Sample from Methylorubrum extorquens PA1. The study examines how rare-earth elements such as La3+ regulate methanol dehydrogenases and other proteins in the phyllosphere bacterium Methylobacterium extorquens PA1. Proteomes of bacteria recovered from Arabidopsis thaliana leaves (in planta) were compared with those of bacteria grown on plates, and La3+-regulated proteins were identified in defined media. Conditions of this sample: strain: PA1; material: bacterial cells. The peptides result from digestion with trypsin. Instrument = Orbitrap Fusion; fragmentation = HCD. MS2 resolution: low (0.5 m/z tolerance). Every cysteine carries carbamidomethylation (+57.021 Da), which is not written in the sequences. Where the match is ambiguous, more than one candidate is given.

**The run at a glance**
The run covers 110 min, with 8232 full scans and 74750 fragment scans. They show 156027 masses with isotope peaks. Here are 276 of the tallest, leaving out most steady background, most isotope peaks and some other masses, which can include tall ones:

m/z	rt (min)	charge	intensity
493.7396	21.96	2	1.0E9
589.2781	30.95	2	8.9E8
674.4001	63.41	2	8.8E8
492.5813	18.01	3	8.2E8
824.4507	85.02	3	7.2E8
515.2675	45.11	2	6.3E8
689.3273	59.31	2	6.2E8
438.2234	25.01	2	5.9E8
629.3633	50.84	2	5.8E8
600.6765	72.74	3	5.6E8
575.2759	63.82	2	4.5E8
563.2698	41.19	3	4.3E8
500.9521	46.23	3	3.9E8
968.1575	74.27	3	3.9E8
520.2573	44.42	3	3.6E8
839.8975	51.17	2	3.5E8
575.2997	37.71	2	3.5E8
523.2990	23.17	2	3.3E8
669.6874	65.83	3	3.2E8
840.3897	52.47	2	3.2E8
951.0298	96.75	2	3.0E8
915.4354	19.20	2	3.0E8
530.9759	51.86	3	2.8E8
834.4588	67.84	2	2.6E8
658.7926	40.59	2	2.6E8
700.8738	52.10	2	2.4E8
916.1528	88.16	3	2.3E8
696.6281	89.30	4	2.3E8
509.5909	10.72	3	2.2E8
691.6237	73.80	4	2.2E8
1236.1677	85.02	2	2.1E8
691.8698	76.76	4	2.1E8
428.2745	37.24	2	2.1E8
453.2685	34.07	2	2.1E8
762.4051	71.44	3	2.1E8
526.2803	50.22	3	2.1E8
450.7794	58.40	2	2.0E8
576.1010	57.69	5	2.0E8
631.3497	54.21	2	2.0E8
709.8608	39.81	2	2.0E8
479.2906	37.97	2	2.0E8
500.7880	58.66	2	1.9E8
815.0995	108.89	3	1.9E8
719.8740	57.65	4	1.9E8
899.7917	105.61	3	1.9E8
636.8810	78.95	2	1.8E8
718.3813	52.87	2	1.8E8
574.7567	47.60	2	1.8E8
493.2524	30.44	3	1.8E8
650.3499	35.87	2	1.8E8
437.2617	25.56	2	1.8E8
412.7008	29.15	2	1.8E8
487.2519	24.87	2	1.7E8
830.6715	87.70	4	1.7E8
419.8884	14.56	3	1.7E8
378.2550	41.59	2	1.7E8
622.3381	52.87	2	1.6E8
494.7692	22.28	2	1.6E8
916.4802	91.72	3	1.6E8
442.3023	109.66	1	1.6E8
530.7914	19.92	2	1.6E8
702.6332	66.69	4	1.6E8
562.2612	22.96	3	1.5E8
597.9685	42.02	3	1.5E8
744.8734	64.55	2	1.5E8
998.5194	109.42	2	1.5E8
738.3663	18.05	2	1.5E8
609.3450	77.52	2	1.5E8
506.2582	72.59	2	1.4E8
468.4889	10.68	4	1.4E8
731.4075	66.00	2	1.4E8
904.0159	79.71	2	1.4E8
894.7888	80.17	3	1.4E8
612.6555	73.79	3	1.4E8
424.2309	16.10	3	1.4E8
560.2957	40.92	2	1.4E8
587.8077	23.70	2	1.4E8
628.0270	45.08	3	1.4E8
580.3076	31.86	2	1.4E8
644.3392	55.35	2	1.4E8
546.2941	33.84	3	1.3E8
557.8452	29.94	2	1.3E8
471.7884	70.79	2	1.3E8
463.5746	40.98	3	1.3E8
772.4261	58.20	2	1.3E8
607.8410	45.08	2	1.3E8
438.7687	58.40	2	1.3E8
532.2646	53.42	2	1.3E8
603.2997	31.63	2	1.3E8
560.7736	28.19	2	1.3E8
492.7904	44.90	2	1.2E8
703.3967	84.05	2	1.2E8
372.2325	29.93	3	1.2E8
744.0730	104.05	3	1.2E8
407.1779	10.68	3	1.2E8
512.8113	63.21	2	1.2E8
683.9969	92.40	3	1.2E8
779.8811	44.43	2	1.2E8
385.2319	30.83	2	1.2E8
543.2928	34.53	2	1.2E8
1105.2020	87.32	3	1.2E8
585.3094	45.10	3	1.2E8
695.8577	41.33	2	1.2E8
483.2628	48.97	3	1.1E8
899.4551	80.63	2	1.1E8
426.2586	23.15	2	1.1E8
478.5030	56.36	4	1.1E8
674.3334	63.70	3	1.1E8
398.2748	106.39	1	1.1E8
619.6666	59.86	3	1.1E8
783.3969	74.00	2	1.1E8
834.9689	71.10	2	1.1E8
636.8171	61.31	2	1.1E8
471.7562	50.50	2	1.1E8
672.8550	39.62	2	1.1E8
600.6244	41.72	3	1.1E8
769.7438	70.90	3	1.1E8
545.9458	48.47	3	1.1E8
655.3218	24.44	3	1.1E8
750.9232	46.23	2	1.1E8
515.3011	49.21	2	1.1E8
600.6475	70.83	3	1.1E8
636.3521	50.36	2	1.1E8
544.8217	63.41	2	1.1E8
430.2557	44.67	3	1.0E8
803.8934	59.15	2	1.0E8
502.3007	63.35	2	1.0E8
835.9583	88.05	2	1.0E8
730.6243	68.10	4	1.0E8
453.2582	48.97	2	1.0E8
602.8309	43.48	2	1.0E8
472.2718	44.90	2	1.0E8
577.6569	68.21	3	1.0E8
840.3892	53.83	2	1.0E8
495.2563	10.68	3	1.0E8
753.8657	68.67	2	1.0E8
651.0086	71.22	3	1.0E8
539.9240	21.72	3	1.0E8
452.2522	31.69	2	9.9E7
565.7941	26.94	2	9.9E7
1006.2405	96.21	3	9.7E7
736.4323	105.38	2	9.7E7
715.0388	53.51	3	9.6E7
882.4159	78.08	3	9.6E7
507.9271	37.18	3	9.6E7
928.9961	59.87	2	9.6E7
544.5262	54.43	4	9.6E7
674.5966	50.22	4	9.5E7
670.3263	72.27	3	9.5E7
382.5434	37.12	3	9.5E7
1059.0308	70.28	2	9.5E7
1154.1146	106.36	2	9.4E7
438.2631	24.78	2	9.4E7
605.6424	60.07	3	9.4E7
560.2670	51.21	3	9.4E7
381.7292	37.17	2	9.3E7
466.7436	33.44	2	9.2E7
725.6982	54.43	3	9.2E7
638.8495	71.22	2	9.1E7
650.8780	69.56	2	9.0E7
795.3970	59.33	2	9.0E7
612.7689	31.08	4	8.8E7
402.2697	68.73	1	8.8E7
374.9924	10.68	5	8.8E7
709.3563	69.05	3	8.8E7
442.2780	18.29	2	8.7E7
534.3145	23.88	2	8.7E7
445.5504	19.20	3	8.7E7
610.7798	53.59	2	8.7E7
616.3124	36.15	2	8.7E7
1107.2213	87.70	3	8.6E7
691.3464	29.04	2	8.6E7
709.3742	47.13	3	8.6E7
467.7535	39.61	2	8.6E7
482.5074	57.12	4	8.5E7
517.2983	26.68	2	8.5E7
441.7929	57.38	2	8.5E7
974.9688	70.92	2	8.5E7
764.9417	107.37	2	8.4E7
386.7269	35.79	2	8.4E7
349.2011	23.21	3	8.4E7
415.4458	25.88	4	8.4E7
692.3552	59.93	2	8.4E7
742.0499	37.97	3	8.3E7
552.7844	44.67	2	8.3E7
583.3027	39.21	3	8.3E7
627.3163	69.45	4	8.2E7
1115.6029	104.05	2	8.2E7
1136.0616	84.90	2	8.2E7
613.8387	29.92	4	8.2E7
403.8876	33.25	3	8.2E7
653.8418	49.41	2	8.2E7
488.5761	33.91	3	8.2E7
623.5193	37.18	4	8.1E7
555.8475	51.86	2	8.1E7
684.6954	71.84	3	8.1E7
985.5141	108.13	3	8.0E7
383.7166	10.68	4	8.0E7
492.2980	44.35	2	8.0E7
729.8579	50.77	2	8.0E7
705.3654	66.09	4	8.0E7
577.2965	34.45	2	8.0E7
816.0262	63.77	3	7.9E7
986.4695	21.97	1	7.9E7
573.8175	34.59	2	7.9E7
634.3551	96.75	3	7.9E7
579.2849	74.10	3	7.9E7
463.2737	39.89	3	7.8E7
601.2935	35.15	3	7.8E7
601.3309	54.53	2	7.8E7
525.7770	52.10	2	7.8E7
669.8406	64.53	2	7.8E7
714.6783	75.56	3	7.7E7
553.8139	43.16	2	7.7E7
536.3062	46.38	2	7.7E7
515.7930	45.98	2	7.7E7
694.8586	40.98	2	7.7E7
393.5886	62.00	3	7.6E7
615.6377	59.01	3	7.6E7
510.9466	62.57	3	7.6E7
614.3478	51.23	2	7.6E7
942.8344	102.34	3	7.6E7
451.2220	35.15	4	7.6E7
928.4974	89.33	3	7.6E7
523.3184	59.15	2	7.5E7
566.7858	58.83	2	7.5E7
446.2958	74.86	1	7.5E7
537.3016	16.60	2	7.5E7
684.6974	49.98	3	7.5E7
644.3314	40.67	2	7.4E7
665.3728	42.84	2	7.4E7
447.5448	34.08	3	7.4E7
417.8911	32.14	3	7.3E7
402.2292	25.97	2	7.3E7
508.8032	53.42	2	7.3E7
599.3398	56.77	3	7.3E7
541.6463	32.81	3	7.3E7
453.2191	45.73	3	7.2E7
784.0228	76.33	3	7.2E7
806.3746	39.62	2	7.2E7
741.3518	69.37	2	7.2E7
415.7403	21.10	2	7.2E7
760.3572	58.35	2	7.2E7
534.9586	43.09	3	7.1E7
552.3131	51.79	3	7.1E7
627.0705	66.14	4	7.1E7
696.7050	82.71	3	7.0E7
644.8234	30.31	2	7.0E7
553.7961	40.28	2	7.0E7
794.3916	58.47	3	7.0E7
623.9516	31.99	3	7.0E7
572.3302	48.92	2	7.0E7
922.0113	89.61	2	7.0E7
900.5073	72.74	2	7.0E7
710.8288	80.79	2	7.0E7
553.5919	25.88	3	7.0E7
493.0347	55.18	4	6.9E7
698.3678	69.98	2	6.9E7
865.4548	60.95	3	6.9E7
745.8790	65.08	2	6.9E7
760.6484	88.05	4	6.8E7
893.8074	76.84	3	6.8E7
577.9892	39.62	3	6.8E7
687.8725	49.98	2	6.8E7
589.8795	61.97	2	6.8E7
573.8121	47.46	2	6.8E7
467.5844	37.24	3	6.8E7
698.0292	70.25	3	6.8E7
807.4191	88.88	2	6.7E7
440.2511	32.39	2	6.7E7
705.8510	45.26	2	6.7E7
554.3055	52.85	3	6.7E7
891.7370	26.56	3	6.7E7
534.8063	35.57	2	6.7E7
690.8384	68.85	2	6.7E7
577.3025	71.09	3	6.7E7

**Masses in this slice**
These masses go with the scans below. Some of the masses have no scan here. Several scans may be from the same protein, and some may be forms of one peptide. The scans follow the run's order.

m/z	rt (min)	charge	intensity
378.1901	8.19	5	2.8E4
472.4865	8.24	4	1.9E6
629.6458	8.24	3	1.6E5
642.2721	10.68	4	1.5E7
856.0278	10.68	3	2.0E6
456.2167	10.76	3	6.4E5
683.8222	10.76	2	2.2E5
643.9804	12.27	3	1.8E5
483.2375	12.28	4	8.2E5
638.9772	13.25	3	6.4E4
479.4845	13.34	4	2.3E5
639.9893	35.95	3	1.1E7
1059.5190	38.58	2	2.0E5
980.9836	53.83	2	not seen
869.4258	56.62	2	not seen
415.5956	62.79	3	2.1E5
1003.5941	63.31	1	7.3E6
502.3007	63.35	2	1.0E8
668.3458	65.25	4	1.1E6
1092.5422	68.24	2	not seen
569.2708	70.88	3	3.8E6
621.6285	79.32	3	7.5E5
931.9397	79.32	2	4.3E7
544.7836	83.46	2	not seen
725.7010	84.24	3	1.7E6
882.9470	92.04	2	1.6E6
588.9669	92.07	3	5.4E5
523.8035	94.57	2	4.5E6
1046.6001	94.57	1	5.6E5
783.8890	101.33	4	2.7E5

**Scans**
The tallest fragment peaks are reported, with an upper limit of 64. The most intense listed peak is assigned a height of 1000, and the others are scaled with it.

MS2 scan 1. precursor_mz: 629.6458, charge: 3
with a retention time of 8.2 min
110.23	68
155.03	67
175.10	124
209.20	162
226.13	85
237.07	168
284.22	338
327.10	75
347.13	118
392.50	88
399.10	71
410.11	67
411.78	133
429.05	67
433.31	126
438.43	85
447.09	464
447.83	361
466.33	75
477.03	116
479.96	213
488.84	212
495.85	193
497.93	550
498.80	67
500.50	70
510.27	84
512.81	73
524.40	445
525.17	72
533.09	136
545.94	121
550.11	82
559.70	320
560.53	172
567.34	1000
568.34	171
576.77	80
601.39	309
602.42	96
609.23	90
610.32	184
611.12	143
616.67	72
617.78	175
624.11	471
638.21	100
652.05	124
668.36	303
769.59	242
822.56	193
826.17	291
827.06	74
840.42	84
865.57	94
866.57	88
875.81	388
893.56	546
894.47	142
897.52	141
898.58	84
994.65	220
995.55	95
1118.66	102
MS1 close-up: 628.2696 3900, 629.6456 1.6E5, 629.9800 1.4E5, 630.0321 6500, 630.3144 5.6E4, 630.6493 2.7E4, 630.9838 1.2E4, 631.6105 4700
Peak labels: 175.10 is y1 +R; 567.34 is y5; 284.22 is y5++; 668.36 is y6 +T; 769.59 is y7 +T; 840.42 is y8 +A; 897.52 is y9 +G; 994.65 is y10 +P; 497.93 is y10++; 826.17 is y16++; 875.81 is y17++ +V; 237.07 is b2 +HV; 822.56 is b7; 411.78 is b7++; 893.56 is b8 +A; 495.85 is b9++ +P; 524.40 is b10++ +G; 1118.66 is b11 +A; 559.70 is b11++; 610.32 is b12++ +T; 601.39 is b12-H2O++; 652.05 is b13-H2O++; 209.20 is a2; 865.57 is a8; 624.11 is prec-H2O+++; 568.34 is y5 M+1; 894.47 is b8 M+1; 898.58 is y9 M+1; 995.55 is y10 M+1
What it could be:
1. HVQRGDEAPGATTPASHR	confident, 99%
Protein: Ubiquinol oxidase polypeptide II (cyoA, A0A2N9AK02, Methylorubrum extorquens)

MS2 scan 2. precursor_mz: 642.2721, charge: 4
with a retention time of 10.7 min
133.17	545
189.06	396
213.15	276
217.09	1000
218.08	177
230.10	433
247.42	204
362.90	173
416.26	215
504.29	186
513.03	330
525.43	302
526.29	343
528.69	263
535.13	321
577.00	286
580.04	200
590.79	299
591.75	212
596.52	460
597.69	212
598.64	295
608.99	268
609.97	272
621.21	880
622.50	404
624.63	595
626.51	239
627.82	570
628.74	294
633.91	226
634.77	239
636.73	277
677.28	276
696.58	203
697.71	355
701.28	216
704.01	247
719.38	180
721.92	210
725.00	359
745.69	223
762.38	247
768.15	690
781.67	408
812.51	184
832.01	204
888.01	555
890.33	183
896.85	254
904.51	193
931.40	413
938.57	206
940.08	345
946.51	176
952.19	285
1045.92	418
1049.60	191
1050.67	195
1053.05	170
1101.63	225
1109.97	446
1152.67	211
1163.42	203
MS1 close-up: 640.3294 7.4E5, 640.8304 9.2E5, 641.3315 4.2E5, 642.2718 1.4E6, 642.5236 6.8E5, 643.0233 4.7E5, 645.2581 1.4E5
Peak labels: 133.17 is y1 +N; 622.50 is y18+++; 217.09 is b2 +SE; 931.40 is b9; 535.13 is b10++ +H; 627.82 is b12++ +EG; 528.69 is b16+++; 904.51 is b18++ +HS; 940.08 is b19++ +A; 1045.92 is b21++ +PD; 697.71 is b21+++; 1109.97 is b22++ +Q; 189.06 is a2
What it could be:
1. SETPDGDKTHEGSGQGHSAPDQTNN	confident, 98%
Protein: Ubiquinol oxidase polypeptide II (cyoA, A0A2N9AK02, Methylorubrum extorquens)

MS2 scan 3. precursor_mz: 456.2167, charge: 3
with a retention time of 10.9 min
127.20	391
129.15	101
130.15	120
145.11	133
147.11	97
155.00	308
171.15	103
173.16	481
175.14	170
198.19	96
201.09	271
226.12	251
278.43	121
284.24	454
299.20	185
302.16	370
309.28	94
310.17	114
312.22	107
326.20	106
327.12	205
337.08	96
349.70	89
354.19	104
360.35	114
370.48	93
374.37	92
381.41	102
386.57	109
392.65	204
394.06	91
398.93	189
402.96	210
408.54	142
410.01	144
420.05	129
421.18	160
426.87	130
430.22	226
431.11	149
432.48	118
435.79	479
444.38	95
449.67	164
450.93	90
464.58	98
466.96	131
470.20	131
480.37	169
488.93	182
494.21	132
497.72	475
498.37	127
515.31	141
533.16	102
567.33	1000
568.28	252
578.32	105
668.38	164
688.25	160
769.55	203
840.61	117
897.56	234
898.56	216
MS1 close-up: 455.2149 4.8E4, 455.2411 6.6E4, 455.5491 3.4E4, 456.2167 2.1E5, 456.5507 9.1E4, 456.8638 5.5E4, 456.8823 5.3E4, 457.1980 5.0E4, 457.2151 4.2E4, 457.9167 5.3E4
Against scan 1, this peptide measures about 520.29 Da lighter. The peaks in common include scan 1's y1, y5, y6, y7, y9 and y10++. Moved by the same mass: scan 1's b7 to 302.16 (b3 here).
Peak labels: 175.14 is y1 +R; 312.22 is y2 +H; 567.33 is y5 +PAS; 668.38 is y6 +T; 769.55 is y7 +T; 897.56 is y9 +GA; 497.72 is y10++ +P; 173.16 is b2 +GD; 302.16 is b3 +E; 470.20 is b5 +AP; 145.11 is a2; 284.24 is y5++ or b3-H2O; 568.28 is y5 M+1
What it could be:
1. GDEAPGATTPASHR	confident, 99%
Protein: Ubiquinol oxidase polypeptide II (cyoA, A0A2N9AK02, Methylorubrum extorquens)

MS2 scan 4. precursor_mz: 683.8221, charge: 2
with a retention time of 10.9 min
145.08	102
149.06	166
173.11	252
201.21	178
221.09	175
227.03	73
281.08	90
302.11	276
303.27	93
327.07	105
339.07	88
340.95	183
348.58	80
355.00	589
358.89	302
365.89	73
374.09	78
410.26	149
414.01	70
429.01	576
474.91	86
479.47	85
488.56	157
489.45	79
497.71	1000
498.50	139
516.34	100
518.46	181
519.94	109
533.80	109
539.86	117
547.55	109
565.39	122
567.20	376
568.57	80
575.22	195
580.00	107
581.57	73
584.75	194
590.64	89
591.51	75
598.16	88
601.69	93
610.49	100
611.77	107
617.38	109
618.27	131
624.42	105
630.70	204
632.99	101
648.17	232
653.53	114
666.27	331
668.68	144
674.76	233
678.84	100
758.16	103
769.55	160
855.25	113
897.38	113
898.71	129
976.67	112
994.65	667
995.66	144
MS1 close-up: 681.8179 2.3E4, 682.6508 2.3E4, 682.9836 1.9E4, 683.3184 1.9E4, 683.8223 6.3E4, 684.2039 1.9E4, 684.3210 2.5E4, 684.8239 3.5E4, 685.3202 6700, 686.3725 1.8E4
The same neutral mass as scan 3, at another charge and at about the same time. Shared peaks include scan 3's b2, b3, y5, y7 and y10++.
Peak labels: 567.20 is y5; 769.55 is y7 +TT; 994.65 is y10 +PGA; 497.71 is y10++; 173.11 is b2 +GD; 302.11 is b3 +E; 145.08 is a2; 598.16 is b7 or y12++; 897.38 is b10 or y9; 674.76 is prec-H2O++; 995.66 is y10 M+1
What it could be:
1. GDEAPGATTPASHR	confident, 99%
Protein: Ubiquinol oxidase polypeptide II (cyoA, A0A2N9AK02, Methylorubrum extorquens)

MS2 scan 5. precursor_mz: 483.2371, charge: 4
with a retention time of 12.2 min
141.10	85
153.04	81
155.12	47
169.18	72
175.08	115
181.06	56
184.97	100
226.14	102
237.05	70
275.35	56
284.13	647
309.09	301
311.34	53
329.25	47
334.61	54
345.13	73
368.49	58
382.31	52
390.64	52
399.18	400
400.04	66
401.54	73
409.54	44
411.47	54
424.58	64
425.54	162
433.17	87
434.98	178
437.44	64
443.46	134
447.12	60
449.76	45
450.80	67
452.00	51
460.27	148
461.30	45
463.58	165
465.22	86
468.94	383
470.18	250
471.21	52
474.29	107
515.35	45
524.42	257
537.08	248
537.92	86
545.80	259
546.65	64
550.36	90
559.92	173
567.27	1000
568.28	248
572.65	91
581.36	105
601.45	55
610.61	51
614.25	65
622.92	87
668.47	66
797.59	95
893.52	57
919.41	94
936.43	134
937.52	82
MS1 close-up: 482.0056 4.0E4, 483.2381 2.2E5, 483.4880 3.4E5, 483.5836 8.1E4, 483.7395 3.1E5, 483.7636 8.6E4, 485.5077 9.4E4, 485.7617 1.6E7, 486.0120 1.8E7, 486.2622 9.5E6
Compared with scan 1, the neutral mass is about 43.00 Da heavier. Shared peaks include scan 1's y1, y5, y5++ and y6. Shifted by that mass, divided by the ion's charge: that scan's b7++ to 433.17, b8 to 936.43, b10++ to 545.80, b11++ to 581.36.
Peak labels: 175.08 is y1 +R; 399.18 is y3 +SH; 470.18 is y4 +A; 567.27 is y5 +P; 284.13 is y5++; 668.47 is y6 +T; 334.61 is y6++; 181.06 is b1 +[Carbamyl]-H; 433.17 is b7++; 936.43 is b8 +A; 468.94 is b8++; 545.80 is b10++ +PG; 581.36 is b11++ +A; 524.42 is y11-H2O++; 919.41 is b8-NH3; 622.92 is b12-H2O++; 153.04 is a1; 400.04 is y3 M+1; 471.21 is y4 M+1; 568.28 is y5 M+1; 937.52 is b8 M+1
What it could be:
1. [Carbamyl]-HVQRGDEAPGATTPASHR	leaning, 80%
Protein: Ubiquinol oxidase polypeptide II (cyoA, A0A2N9AK02, Methylorubrum extorquens), if the peptide is right

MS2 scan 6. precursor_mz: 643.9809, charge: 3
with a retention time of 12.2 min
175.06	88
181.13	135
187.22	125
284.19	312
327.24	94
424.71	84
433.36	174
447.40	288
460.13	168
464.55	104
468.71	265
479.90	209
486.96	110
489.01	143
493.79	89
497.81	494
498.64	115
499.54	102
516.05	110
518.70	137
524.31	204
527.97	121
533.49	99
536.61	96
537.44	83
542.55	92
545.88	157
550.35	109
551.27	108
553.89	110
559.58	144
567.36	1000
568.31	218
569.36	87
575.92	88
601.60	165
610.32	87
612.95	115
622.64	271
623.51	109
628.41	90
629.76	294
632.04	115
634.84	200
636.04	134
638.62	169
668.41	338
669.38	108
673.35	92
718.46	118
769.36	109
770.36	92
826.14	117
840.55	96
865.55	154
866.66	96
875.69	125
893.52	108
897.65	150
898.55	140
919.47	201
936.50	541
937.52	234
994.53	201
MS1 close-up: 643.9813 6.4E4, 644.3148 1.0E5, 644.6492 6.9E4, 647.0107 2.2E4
Relative to scan 1, the neutral mass is about 43.01 Da heavier. Shared peaks include that scan's y5++, y6, y7, y8, y10, y10++, y16++ and y17++. Shifted by that mass, divided by the ion's charge: that scan's b7 to 865.55, b7++ to 433.36, b8 to 936.50, b10++ to 545.88, b12++ to 632.04.
Peak labels: 175.06 is y1 +R; 567.36 is y5; 284.19 is y5++; 668.41 is y6 +T; 769.36 is y7 +T; 840.55 is y8 +A; 994.53 is y10 +PG; 497.81 is y10++; 533.49 is y11++ +A; 826.14 is y16++; 875.69 is y17++ +V; 181.13 is b1 +[Carbamyl]-H; 865.55 is b7; 433.36 is b7++; 936.50 is b8 +A; 545.88 is b10++ +PG; 632.04 is b12++ +AT; 550.35 is y5-NH3; 919.47 is b8-NH3; 568.31 is y5 M+1; 669.38 is y6 M+1; 866.66 is b7 M+1; 937.52 is b8 M+1
What it could be:
1. [Carbamyl]-HVQRGDEAPGATTPASHR	fairly confident, 90%
Protein: Ubiquinol oxidase polypeptide II (cyoA, A0A2N9AK02, Methylorubrum extorquens)

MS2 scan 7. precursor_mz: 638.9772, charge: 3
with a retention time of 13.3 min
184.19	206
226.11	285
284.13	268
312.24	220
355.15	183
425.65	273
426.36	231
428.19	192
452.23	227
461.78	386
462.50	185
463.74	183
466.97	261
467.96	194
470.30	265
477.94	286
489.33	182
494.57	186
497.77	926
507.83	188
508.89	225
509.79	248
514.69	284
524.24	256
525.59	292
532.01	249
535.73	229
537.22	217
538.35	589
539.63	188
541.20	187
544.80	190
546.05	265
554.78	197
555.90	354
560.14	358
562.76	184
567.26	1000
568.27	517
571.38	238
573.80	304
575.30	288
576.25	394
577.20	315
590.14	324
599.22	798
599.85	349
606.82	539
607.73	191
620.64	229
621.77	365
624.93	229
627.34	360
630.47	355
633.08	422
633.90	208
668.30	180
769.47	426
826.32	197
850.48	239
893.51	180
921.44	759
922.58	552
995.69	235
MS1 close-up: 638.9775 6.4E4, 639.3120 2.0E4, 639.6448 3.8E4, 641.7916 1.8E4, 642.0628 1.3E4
Relative to scan 1, this peptide measures about 27.99 Da heavier. The peaks in common include scan 1's y5, y6, y7, y10++ and y16++. Shifted by that mass, divided by the ion's charge: scan 1's b7 to 850.48, b7++ to 425.65, b8 to 921.44, b9++ to 509.79, b10++ to 538.35.
Peak labels: 312.24 is y2 +HR; 470.30 is y4 +AS; 567.26 is y5 +P; 668.30 is y6 +T; 769.47 is y7 +T; 497.77 is y10++ +PGA; 826.32 is y16++; 850.48 is b7; 425.65 is b7++; 921.44 is b8 +A; 509.79 is b9++ +P; 538.35 is b10++ +G; 573.80 is b11++ +A; 452.23 is y4-H2O or b8-H2O++; 633.08 is prec-H2O+++; 922.58 is b8 M+1
What it could be:
1. [Formyl]-HVQRGDEAPGATTPASHR	leaning, 80%
Protein: Ubiquinol oxidase polypeptide II (cyoA, A0A2N9AK02, Methylorubrum extorquens), if the peptide is right

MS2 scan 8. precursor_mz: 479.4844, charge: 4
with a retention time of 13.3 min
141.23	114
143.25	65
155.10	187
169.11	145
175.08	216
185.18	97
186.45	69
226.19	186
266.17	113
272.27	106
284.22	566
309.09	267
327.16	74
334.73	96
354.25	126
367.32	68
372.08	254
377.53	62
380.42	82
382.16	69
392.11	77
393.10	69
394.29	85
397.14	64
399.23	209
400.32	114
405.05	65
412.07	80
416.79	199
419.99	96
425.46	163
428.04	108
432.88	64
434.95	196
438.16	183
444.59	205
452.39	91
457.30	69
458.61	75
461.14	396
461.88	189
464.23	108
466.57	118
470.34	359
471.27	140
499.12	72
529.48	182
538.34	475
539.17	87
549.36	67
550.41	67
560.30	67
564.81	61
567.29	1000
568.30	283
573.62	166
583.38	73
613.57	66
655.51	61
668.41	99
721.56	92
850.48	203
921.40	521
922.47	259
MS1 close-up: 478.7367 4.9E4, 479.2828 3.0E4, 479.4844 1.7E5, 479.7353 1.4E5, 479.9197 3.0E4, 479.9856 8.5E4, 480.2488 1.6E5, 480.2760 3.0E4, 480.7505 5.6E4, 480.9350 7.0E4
Against scan 1, the neutral mass is about 27.99 Da heavier. Recurring here: scan 1's y1, y5, y5++ and y6. Shifted by that mass, divided by the ion's charge: scan 1's b7 to 850.48, b8 to 921.40, b10++ to 538.34.
Peak labels: 175.08 is y1 +R; 399.23 is y3 +SH; 470.34 is y4 +A; 567.29 is y5 +P; 284.22 is y5++; 668.41 is y6 +T; 655.51 is y13++; 850.48 is b7; 921.40 is b8 +A; 461.14 is b8++; 538.34 is b10++ +PG; 382.16 is y3-NH3; 564.81 is b11-H2O++; 416.79 is b12+++ or b7-H2O++; 471.27 is y4 M+1; 568.30 is y5 M+1; 922.47 is b8 M+1
What it could be:
1. [Formyl]-HVQRGDEAPGATTPASHR	fairly confident, 85%
Protein: Ubiquinol oxidase polypeptide II (cyoA, A0A2N9AK02, Methylorubrum extorquens)

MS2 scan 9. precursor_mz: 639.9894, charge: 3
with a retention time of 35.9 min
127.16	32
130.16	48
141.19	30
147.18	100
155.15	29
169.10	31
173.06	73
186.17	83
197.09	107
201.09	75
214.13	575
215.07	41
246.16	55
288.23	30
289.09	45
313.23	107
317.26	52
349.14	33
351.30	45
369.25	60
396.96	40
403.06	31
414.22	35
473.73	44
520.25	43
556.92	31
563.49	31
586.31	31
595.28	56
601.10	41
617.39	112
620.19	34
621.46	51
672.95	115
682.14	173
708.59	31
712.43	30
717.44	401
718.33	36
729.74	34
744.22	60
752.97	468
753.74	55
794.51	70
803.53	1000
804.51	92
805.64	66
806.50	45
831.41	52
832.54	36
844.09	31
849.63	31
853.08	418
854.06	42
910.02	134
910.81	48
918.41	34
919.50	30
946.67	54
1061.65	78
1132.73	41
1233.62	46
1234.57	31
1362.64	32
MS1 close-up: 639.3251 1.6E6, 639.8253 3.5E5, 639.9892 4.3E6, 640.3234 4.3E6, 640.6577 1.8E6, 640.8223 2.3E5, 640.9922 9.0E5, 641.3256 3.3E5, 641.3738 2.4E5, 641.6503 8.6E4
Peak labels: 147.18 is y1 +K; 246.16 is y2 +V; 317.26 is y3 +A; 831.41 is y8; 946.67 is y9 +D; 473.73 is y9++; 1061.65 is y10 +D; 1132.73 is y11 +A; 1233.62 is y12 +T; 617.39 is y12++; 1362.64 is y13 +E; 682.14 is y13++; 717.44 is y14++ +A; 752.97 is y15++ +A; 803.53 is y16++ +T; 853.08 is y17++ +V; 910.02 is y18++ +N; 214.13 is b2 +VN; 313.23 is b3 +V; 414.22 is b4 +T; 130.16 is y1-NH3; 672.95 is y13-H2O++; 197.09 is b2-NH3; 186.17 is a2; 832.54 is y8 M+1; 1234.57 is y12 M+1
What it could be:
1. VNVTAAETADDASRAEAVK	confident, 99%
Protein: Methylenetetrahydrofolate dehydrogenase (mtdA, A0A1P8QVR4, Methylorubrum extorquens)

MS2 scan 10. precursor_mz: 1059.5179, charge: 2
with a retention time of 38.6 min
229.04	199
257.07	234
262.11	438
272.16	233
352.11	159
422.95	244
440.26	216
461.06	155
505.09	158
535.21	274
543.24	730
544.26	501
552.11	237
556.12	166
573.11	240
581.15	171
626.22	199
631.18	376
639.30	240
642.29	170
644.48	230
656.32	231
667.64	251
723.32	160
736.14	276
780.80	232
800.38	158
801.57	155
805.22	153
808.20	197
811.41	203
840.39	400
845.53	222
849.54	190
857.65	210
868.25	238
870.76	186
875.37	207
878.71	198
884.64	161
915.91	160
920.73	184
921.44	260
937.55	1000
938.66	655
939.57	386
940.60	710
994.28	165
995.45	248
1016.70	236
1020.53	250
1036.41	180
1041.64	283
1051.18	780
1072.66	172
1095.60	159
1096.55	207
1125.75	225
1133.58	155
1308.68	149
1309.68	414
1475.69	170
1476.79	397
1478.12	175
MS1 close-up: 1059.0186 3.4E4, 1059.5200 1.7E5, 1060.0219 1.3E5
Peak labels: -
What it could be: unknown

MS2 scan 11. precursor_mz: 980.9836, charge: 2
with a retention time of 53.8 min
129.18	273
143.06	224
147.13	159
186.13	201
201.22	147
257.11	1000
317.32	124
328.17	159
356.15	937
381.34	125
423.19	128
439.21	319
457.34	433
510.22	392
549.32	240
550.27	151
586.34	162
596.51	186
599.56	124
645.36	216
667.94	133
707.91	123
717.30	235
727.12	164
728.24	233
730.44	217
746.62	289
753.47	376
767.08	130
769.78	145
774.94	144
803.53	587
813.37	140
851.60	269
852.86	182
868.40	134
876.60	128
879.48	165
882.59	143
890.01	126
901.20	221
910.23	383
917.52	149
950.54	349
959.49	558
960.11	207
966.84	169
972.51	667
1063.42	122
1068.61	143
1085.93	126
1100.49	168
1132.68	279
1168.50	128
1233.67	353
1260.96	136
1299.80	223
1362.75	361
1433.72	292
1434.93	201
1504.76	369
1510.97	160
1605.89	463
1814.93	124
Against scan 9, this peptide measures about 43.01 Da heavier. The peaks in common include that scan's y3, y11, y12, y13, y14++, y16++, y17++ and y18++. Shifted by that mass: scan 9's b2 to 257.11, b3 to 356.15, b4 to 457.34.
Peak labels: 147.13 is y1 +K; 317.32 is y3 +AV; 1132.68 is y11; 1233.67 is y12 +T; 1362.75 is y13 +E; 1433.72 is y14 +A; 717.30 is y14++; 1504.76 is y15 +A; 1605.89 is y16 +T; 803.53 is y16++; 852.86 is y17++ +V; 910.23 is y18++ +N; 143.06 is b1 +[Carbamyl]-V; 257.11 is b2 +N; 356.15 is b3 +V; 457.34 is b4 +T; 599.56 is b6 +AA; 728.24 is b7 +E; 1814.93 is b18; 129.18 is y1-H2O; 901.20 is y18-H2O++; 439.21 is b4-H2O; 510.22 is b5-H2O; 882.59 is b9-H2O; 328.17 is a3
What it could be:
1. [Carbamyl]-VNVTAAETADDASRAEAVK	fairly confident, 90%
Protein: Methylenetetrahydrofolate dehydrogenase (mtdA, A0A1P8QVR4, Methylorubrum extorquens)

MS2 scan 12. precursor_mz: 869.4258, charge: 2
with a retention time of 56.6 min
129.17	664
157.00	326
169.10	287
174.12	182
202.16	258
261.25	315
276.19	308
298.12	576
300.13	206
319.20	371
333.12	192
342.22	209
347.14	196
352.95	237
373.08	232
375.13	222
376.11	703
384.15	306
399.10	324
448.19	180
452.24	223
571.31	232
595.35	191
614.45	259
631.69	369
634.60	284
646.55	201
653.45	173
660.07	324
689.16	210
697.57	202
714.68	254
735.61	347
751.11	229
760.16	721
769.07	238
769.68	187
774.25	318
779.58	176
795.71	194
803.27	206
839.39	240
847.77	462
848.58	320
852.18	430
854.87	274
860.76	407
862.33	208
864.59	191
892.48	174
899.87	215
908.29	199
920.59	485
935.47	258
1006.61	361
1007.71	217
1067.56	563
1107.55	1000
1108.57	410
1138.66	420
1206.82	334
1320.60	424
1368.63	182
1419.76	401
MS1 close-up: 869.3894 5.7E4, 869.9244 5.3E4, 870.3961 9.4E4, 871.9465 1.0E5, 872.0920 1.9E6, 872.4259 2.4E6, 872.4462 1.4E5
Peak labels: 333.12 is y3 +ASR; 448.19 is y4 +D; 634.60 is y6 +AD; 735.61 is y7 +T; 864.59 is y8 +E; 935.47 is y9 +A; 1006.61 is y10 +A; 1107.55 is y11 +T; 1206.82 is y12 +V; 1320.60 is y13 +N; 1419.76 is y14 +V; 319.20 is b2 +[Carbamyl]-FK; 631.69 is b5 +VNV; 614.45 is b5-NH3; 714.68 is b6-H2O; 860.76 is prec-H2O++; 1007.71 is y10 M+1; 1108.57 is y11 M+1
What it could be:
1. [Carbamyl]-FKVNVTAAETADDASR	leaning, 65%
2. FK[Carbamyl]VNVTAAETADDASR	doubtful, 25%
These differ only in where the modification sits.
Protein: Methylenetetrahydrofolate dehydrogenase (mtdA, A0A1P8QVR4, Methylorubrum extorquens)

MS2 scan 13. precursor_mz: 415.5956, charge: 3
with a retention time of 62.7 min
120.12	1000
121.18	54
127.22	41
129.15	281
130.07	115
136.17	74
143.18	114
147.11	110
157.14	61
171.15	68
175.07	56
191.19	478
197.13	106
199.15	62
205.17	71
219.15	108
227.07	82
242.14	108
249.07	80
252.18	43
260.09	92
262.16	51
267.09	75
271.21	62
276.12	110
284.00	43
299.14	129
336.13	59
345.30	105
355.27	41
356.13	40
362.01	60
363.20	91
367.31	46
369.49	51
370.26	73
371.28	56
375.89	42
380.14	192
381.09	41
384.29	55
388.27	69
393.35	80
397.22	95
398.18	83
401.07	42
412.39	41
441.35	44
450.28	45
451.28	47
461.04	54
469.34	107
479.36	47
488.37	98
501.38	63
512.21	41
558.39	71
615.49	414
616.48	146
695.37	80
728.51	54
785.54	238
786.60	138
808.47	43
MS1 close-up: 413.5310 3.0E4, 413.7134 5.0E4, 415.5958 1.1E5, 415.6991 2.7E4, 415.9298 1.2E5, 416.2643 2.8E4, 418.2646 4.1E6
Peak labels: 147.11 is y1 +K; 260.09 is y2 +L; 388.27 is y3 +K; 501.38 is y4 +L; 558.39 is y5 +G; 615.49 is y6 +G; 728.51 is y7 +I; 785.54 is y8 +G; 393.35 is y8++; 219.15 is b2 +AF; 276.12 is b3 +G; 129.15 is y1-H2O; 242.14 is y2-H2O; 370.26 is y3-H2O; 191.19 is a2; 120.12 is immonium F; 616.48 is y6 M+1; 786.60 is y8 M+1
What it could be:
1. AFGALGIGGLKLK	confident, 99%
Protein: Methylenetetrahydrofolate dehydrogenase (mtdA, A0A1P8QVR4, Methylorubrum extorquens)

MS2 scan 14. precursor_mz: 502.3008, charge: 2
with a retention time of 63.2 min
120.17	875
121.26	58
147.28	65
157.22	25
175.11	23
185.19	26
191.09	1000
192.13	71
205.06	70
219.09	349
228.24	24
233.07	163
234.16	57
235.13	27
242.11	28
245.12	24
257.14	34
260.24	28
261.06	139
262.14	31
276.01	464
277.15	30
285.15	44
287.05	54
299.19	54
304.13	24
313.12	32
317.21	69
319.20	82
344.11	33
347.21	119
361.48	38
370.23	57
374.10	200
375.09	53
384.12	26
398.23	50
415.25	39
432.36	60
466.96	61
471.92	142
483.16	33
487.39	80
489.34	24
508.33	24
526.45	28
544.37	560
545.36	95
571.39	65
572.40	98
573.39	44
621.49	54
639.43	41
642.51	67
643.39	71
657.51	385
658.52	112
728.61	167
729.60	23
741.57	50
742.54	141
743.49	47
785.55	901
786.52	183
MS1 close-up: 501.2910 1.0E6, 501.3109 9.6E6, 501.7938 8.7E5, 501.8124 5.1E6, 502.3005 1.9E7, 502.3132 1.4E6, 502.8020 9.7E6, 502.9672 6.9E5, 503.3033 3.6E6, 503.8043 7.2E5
Against scan 13, the neutral mass is about 241.18 Da lighter. Recurring here: scan 13's b2, b3, y1 and y2. Moved by the same mass: scan 13's y5 to 317.21 (y3 here), y6 to 374.10 (y4 here), y7 to 487.39 (y5 here), y8 to 544.37 (y6 here).
Peak labels: 147.28 is y1 +K; 260.24 is y2 +L; 317.21 is y3 +G; 374.10 is y4 +G; 487.39 is y5 +I; 544.37 is y6 +G; 657.51 is y7 +L; 728.61 is y8 +A; 785.55 is y9 +G; 219.09 is b2 +AF; 276.01 is b3 +G; 347.21 is b4 +A; 299.19 is y3-H2O; 639.43 is y7-H2O; 191.09 is a2; 319.20 is a4; 489.34 is a6; 120.17 is immonium F; 375.09 is y4 M+1; 545.36 is y6 M+1; 658.52 is y7 M+1; 729.60 is y8 M+1; 786.52 is y9 M+1
What it could be:
1. AFGALGIGGLK	confident, 99%
Protein: Methylenetetrahydrofolate dehydrogenase (mtdA, A0A1P8QVR4, Methylorubrum extorquens)

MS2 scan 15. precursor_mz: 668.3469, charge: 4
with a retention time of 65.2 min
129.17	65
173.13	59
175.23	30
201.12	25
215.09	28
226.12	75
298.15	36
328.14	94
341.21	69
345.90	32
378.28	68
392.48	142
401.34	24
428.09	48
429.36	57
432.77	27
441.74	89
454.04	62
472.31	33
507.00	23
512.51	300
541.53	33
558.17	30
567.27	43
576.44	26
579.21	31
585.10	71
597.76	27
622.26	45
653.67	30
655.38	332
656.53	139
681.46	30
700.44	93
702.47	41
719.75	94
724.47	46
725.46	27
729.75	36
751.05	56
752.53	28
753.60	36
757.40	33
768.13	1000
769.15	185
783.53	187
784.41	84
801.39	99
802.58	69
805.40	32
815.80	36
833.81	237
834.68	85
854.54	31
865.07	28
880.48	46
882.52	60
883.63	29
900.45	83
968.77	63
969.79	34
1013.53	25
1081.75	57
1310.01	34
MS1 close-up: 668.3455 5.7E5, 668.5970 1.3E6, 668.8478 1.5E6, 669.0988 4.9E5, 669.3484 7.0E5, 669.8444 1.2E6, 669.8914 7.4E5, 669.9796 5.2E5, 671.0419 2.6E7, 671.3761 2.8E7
Peak labels: 175.23 is y1 +R; 1013.53 is b10-NH3; 328.14 is y5++ or b7++; 655.38 is y5 or b7; 719.75 is b15-H2O++ or b15-NH3++
What it could be:
1. QAAALLSEMDAGSLPVFVGGTGLYFR	doubtful, 35%
Protein: tRNA dimethylallyltransferase (miaA, A9W640, Methylorubrum extorquens), if the peptide is right

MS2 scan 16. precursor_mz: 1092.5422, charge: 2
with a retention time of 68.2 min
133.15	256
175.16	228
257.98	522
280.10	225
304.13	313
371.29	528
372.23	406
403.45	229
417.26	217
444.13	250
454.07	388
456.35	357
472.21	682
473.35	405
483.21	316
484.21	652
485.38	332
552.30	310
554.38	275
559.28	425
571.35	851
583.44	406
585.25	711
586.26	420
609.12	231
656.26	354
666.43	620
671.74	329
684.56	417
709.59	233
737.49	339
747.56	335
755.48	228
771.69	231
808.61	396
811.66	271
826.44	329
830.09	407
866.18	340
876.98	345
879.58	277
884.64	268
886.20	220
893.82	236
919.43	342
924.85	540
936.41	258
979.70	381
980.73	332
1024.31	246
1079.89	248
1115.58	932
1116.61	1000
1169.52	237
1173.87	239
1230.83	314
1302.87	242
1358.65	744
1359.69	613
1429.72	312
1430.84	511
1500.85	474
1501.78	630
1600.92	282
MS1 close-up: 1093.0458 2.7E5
Peak labels: 175.16 is y1 +R; 304.13 is y2 +E; 571.35 is y5 +PAV; 919.43 is y8 +CST; 1115.58 is y10 +PV; 1358.65 is y13 +GAD; 1429.72 is y14 +A; 1500.85 is y15 +A; 472.21 is b4; 585.25 is b5 +I; 755.48 is b7 +VA; 826.44 is b8 +A; 554.38 is y5-NH3; 666.43 is b6-H2O; 737.49 is b7-H2O; 936.41 is b10-H2O; 444.13 is a4; 1359.69 is y13 M+1
What it could be:
1. TPCLIVAAGADPVCSTPAVER	confident, 99%
Protein: Alpha/beta hydrolase (KEC54_26145, A0AAX3WEH3, Methylorubrum extorquens)

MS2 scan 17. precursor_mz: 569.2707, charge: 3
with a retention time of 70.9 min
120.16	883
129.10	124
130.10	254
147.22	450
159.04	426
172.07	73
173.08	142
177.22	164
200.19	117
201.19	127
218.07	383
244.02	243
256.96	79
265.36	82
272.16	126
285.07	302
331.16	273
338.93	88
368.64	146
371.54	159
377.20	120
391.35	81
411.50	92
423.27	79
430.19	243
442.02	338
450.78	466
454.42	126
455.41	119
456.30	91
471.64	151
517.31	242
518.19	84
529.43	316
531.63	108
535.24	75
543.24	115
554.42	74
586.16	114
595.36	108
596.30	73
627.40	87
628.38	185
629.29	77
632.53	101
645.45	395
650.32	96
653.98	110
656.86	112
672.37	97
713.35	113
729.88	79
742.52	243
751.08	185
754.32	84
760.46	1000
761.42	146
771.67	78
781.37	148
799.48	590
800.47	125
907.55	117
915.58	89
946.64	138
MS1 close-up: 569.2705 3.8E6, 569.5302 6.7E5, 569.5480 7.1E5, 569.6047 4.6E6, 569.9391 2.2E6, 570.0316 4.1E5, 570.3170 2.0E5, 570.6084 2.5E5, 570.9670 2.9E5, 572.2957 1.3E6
Peak labels: 147.22 is y1 +K; 218.07 is y2 +A; 331.16 is y3 +I; 517.31 is y4 +W; 645.45 is y5 +Q; 760.46 is y6 +D; 907.55 is y7 +F; 454.42 is y7++; 285.07 is b2 +FH; 172.07 is b3++ +G; 799.48 is b8; 595.36 is b11++ +FDQ; 129.10 is y1-H2O; 130.10 is y1-NH3; 200.19 is y2-H2O; 201.19 is y2-NH3; 628.38 is y5-NH3; 391.35 is b8-H2O++; 627.40 is b6 or y5-H2O; 742.52 is b7 or y6-H2O; 120.16 is immonium F; 159.04 is immonium W; 518.19 is y4 M+1; 629.29 is y5-NH3 M+1; 761.42 is y6 M+1; 800.47 is b8 M+1
What it could be:
1. FHGLDGDGFDQWIAK	confident, 99%
Protein: Ubiquinol oxidase polypeptide II (cyoA, A0A2N9AK02, Methylorubrum extorquens)

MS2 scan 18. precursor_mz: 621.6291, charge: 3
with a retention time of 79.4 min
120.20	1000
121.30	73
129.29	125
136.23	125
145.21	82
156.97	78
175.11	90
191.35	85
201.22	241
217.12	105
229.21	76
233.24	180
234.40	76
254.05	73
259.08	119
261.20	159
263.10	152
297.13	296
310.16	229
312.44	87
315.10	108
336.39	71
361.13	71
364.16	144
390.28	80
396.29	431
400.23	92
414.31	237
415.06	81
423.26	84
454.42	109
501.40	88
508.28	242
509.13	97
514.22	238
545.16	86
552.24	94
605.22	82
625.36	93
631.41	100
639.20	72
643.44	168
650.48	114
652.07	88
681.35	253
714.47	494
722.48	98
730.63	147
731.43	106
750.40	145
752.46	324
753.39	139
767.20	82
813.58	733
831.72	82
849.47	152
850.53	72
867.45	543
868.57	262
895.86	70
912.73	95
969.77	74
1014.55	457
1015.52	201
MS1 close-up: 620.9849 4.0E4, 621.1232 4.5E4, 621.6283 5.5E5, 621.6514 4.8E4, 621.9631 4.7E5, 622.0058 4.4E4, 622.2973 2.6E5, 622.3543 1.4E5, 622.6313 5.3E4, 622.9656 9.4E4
Peak labels: 310.16 is y2 +YK; 423.26 is y3 +I; 552.24 is y4 +E; 681.35 is y5 +E; 752.46 is y6 +A; 867.45 is y7 +D; 1014.55 is y8 +F; 650.48 is y11++ +EGV; 261.20 is b2 +LF; 390.28 is b3 +E; 750.40 is b7; 849.47 is b8 +V; 233.24 is a2; 120.20 is immonium F; 136.23 is immonium Y; 753.39 is y6 M+1; 850.53 is b8 M+1; 868.57 is y7 M+1; 1015.52 is y8 M+1
What it could be:
1. LFESSEGVFDAEEIYK	confident, 99%
Protein: Methylenetetrahydrofolate dehydrogenase (mtdA, A0A1P8QVR4, Methylorubrum extorquens)

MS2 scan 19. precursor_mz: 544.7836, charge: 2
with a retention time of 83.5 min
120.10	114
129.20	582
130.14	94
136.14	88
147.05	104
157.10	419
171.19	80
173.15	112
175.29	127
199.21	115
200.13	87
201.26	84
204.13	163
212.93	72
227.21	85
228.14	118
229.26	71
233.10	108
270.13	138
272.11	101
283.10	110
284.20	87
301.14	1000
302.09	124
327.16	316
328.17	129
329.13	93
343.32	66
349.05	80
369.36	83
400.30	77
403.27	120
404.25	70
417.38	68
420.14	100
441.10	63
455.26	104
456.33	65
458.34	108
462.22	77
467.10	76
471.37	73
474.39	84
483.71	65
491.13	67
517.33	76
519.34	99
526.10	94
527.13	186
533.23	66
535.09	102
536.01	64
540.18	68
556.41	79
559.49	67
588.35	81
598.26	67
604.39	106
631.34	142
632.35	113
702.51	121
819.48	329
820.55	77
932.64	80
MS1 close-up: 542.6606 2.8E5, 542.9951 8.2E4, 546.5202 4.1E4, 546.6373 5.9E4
Peak labels: 147.05 is y1 +K; 204.13 is y2 +G; 301.14 is y3 +P; 400.30 is y4 +V; 471.37 is y5 +A; 631.34 is y6 +C; 819.48 is y8 +GM; 157.10 is b1 +[Carbamyl]-I; 270.13 is b2 +L; 327.16 is b3 +G; 458.34 is b4 +M; 283.10 is y3-H2O; 129.20 is a1; 820.55 is y8 M+1
What it could be:
1. [Carbamyl]-ILGMCAVPGK	fairly confident, 90%
Protein: Ubiquinol oxidase polypeptide II (cyoA, A0A2N9AK02, Methylorubrum extorquens)

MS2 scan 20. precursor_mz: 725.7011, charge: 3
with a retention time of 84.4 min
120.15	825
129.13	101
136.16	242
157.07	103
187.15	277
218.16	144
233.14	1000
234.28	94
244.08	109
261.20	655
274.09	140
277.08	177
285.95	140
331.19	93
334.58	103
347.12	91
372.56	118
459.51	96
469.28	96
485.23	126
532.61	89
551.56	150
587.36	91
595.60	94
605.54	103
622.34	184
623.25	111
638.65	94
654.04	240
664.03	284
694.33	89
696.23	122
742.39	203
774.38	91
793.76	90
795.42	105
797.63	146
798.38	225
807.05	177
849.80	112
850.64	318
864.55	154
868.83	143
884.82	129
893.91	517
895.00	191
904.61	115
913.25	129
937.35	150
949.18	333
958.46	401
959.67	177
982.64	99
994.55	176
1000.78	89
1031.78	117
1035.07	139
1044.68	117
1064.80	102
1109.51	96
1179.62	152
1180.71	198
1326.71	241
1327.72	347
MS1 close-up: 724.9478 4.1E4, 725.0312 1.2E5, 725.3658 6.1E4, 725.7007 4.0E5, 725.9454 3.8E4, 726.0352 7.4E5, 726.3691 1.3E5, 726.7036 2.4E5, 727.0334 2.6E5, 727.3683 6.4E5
Compared with scan 18, this peptide measures about 312.22 Da heavier. The peaks in common include scan 18's b2. Moved by the same mass: that scan's y2 to 622.34 (y5 here), y4 to 864.55 (y7 here), y7 to 1179.62 (y10 here), y8 to 1326.71 (y11 here).
Peak labels: 218.16 is y2 +AK; 331.19 is y3 +L; 622.34 is y5 +YK; 864.55 is y7 +EI; 1179.62 is y10 +DAE; 1326.71 is y11 +F; 664.03 is y11++; 742.39 is y13++ +GV; 893.91 is y16++ +SSE; 958.46 is y17++ +E; 1031.78 is y18++ +F; 261.20 is b2 +LF; 129.13 is y1-H2O; 797.63 is y14-H2O++; 949.18 is y17-H2O++; 233.14 is a2; 849.80 is y15++ or b15-H2O++; 120.15 is immonium F; 136.16 is immonium Y
What it could be:
1. LFESSEGVFDAEEIYKLAK	confident, 99%
Protein: Methylenetetrahydrofolate dehydrogenase (mtdA, A0A1P8QVR4, Methylorubrum extorquens)

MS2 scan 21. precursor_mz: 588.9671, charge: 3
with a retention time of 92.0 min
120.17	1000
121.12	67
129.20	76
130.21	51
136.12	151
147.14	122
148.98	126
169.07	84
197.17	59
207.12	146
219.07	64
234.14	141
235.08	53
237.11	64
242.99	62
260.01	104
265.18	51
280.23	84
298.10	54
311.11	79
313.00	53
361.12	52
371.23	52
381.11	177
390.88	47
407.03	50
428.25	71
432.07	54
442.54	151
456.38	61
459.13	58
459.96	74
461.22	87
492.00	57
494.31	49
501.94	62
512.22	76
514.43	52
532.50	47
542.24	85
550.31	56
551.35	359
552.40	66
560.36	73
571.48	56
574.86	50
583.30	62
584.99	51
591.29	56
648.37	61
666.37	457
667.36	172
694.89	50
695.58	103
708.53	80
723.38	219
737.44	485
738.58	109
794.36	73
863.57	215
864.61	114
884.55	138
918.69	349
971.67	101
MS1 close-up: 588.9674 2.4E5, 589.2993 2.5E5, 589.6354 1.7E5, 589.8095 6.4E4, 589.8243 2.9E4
Peak labels: 147.14 is y1 +K; 234.14 is y2 +S; 381.11 is y3 +F; 494.31 is y4 +L; 551.35 is y5 +G; 666.37 is y6 +D; 737.44 is y7 +A; 884.55 is y8 +F; 197.17 is b2 +VP; 560.36 is b5 +VTY; 723.38 is b6 +Y; 794.36 is b7 +A; 550.31 is b10++ +SFA; 129.20 is y1-H2O; 648.37 is y6-H2O; 542.24 is b5-H2O; 169.07 is a2; 120.17 is immonium F; 136.12 is immonium Y; 552.40 is y5 M+1; 667.36 is y6 M+1; 738.58 is y7 M+1
What it could be:
1. VPVTYYASFADGLFSK	confident, 99%
Protein: Ubiquinol oxidase polypeptide II (cyoA, A0A2N9AK02, Methylorubrum extorquens)

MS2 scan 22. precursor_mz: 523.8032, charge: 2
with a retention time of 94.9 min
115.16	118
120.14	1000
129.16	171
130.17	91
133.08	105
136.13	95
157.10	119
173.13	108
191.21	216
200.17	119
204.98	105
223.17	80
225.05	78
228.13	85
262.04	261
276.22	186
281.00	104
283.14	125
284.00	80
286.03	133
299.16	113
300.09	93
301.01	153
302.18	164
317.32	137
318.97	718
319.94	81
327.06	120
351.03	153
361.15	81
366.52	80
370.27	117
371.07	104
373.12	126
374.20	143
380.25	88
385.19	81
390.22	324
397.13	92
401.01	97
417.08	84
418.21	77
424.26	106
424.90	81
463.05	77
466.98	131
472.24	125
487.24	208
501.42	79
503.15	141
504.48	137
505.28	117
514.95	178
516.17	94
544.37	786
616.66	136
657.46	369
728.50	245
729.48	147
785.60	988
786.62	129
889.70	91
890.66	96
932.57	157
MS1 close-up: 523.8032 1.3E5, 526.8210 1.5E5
Relative to scan 14, this peptide measures about 43.00 Da heavier. Recurring here: that scan's y3, y4, y5, y6, y7, y8 and y9. Shifted by that mass: scan 14's b2 to 262.04, b3 to 318.97, b4 to 390.22.
Peak labels: 317.32 is y3 +GLK; 374.20 is y4 +G; 487.24 is y5 +I; 544.37 is y6 +G; 657.46 is y7 +L; 728.50 is y8 +A; 785.60 is y9 +G; 932.57 is y10 +F; 466.98 is y10++; 115.16 is b1 +[Carbamyl]-A; 262.04 is b2 +F; 318.97 is b3 +G; 390.22 is b4 +A; 503.15 is b5 +L; 129.16 is y1-H2O; 299.16 is y3-H2O; 301.01 is b3-H2O; 514.95 is prec-H2O++; 120.14 is immonium F; 729.48 is y8 M+1; 786.62 is y9 M+1
What it could be:
1. [Carbamyl]-AFGALGIGGLK	fairly confident, 85%
Protein: Methylenetetrahydrofolate dehydrogenase (mtdA, A0A1P8QVR4, Methylorubrum extorquens)

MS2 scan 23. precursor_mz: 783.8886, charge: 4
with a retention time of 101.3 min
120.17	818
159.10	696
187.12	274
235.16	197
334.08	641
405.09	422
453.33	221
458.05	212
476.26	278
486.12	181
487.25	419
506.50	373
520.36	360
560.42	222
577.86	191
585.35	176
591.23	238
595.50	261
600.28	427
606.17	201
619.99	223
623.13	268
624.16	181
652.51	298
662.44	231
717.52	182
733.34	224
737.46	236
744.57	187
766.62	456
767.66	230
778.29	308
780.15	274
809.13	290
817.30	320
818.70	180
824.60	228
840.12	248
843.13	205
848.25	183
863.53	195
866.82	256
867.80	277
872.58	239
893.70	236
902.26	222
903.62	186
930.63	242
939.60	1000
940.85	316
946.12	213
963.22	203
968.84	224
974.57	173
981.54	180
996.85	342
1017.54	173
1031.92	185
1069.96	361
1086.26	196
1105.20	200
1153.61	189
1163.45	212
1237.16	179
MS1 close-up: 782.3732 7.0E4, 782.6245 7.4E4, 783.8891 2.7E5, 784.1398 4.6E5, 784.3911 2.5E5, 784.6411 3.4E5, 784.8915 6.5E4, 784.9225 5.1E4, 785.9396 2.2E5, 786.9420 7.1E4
Peak labels: 652.51 is y7; 939.60 is y20++; 1069.96 is y22++ +FI; 1105.20 is y23++ +A; 824.60 is y25+++ +FD; 848.25 is y26+++ +A; 187.12 is b2 +AD; 334.08 is b3 +F; 520.36 is b4 +W; 591.23 is b5 +A; 662.44 is b6 +A; 930.63 is y20-H2O++; 120.17 is immonium F; 159.10 is immonium W
What it could be:
1. ADFWAAFDAFIPGHLVHSAVGEAAPHATVAG	fairly confident, 90%
Protein: Alpha/beta hydrolase (KEC54_26145, A0AAX3WEH3, Methylorubrum extorquens)

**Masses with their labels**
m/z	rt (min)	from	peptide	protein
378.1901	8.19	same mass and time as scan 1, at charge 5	HVQRGDEAPGATTPASHR	cyoA
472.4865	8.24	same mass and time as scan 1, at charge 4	HVQRGDEAPGATTPASHR	cyoA
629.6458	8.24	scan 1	HVQRGDEAPGATTPASHR	cyoA
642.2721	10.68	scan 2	SETPDGDKTHEGSGQGHSAPDQTNN	cyoA
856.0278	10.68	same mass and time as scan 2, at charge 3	SETPDGDKTHEGSGQGHSAPDQTNN	cyoA
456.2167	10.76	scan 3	GDEAPGATTPASHR	cyoA
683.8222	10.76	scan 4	GDEAPGATTPASHR	cyoA
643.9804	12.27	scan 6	[Carbamyl]-HVQRGDEAPGATTPASHR	cyoA
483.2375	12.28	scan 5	[Carbamyl]-HVQRGDEAPGATTPASHR (uncertain)	cyoA, if the peptide is right
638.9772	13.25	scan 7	[Formyl]-HVQRGDEAPGATTPASHR (uncertain)	cyoA, if the peptide is right
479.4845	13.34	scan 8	[Formyl]-HVQRGDEAPGATTPASHR	cyoA
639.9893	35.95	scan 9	VNVTAAETADDASRAEAVK	mtdA
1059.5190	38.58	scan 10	not assigned	-
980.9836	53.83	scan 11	[Carbamyl]-VNVTAAETADDASRAEAVK	mtdA
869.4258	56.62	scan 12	[Carbamyl]-FKVNVTAAETADDASR (site uncertain)	mtdA
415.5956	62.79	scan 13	AFGALGIGGLKLK	mtdA
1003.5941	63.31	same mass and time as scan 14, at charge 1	AFGALGIGGLK	mtdA
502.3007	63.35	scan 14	AFGALGIGGLK	mtdA
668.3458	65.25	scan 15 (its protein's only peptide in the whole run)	QAAALLSEMDAGSLPVFVGGTGLYFR (only a guess)	miaA, if the peptide is right (rests on one peptide)
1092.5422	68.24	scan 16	TPCLIVAAGADPVCSTPAVER	Alpha/beta hydrolase (A0AAX3WEH3)
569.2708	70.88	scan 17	FHGLDGDGFDQWIAK	cyoA
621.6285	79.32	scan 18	LFESSEGVFDAEEIYK	mtdA
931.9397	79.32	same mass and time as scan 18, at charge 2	LFESSEGVFDAEEIYK	mtdA
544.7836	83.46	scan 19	[Carbamyl]-ILGMCAVPGK	cyoA
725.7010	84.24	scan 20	LFESSEGVFDAEEIYKLAK	mtdA
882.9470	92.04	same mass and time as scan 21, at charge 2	VPVTYYASFADGLFSK	cyoA
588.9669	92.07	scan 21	VPVTYYASFADGLFSK	cyoA
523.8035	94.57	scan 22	[Carbamyl]-AFGALGIGGLK	mtdA
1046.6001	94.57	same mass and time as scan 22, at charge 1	[Carbamyl]-AFGALGIGGLK	mtdA
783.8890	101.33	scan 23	ADFWAAFDAFIPGHLVHSAVGEAAPHATVAG	Alpha/beta hydrolase (A0AAX3WEH3)

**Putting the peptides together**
- Scans 1, 2, 3, 4, 6, 8, 17, 19 and 21: 6 peptides of Ubiquinol oxidase polypeptide II (cyoA, A0A2N9AK02, Methylorubrum extorquens). These scans cover residues 248-262, 285-310, 342-359 and 363-387 of its 387 residues. Scans 5 and 7 may belong here too.
- Scans 9, 11, 12, 13, 14, 18, 20 and 22: 6 peptides of Methylenetetrahydrofolate dehydrogenase (mtdA, A0A1P8QVR4, Methylorubrum extorquens). These scans cover residues 168-188, 246-258 and 267-285 of its 288 residues.
- Scans 16 and 23: 2 peptides of Alpha/beta hydrolase (KEC54_26145, A0AAX3WEH3, Methylorubrum extorquens). These scans cover residues 251-271 and 300-330 of its 330 residues.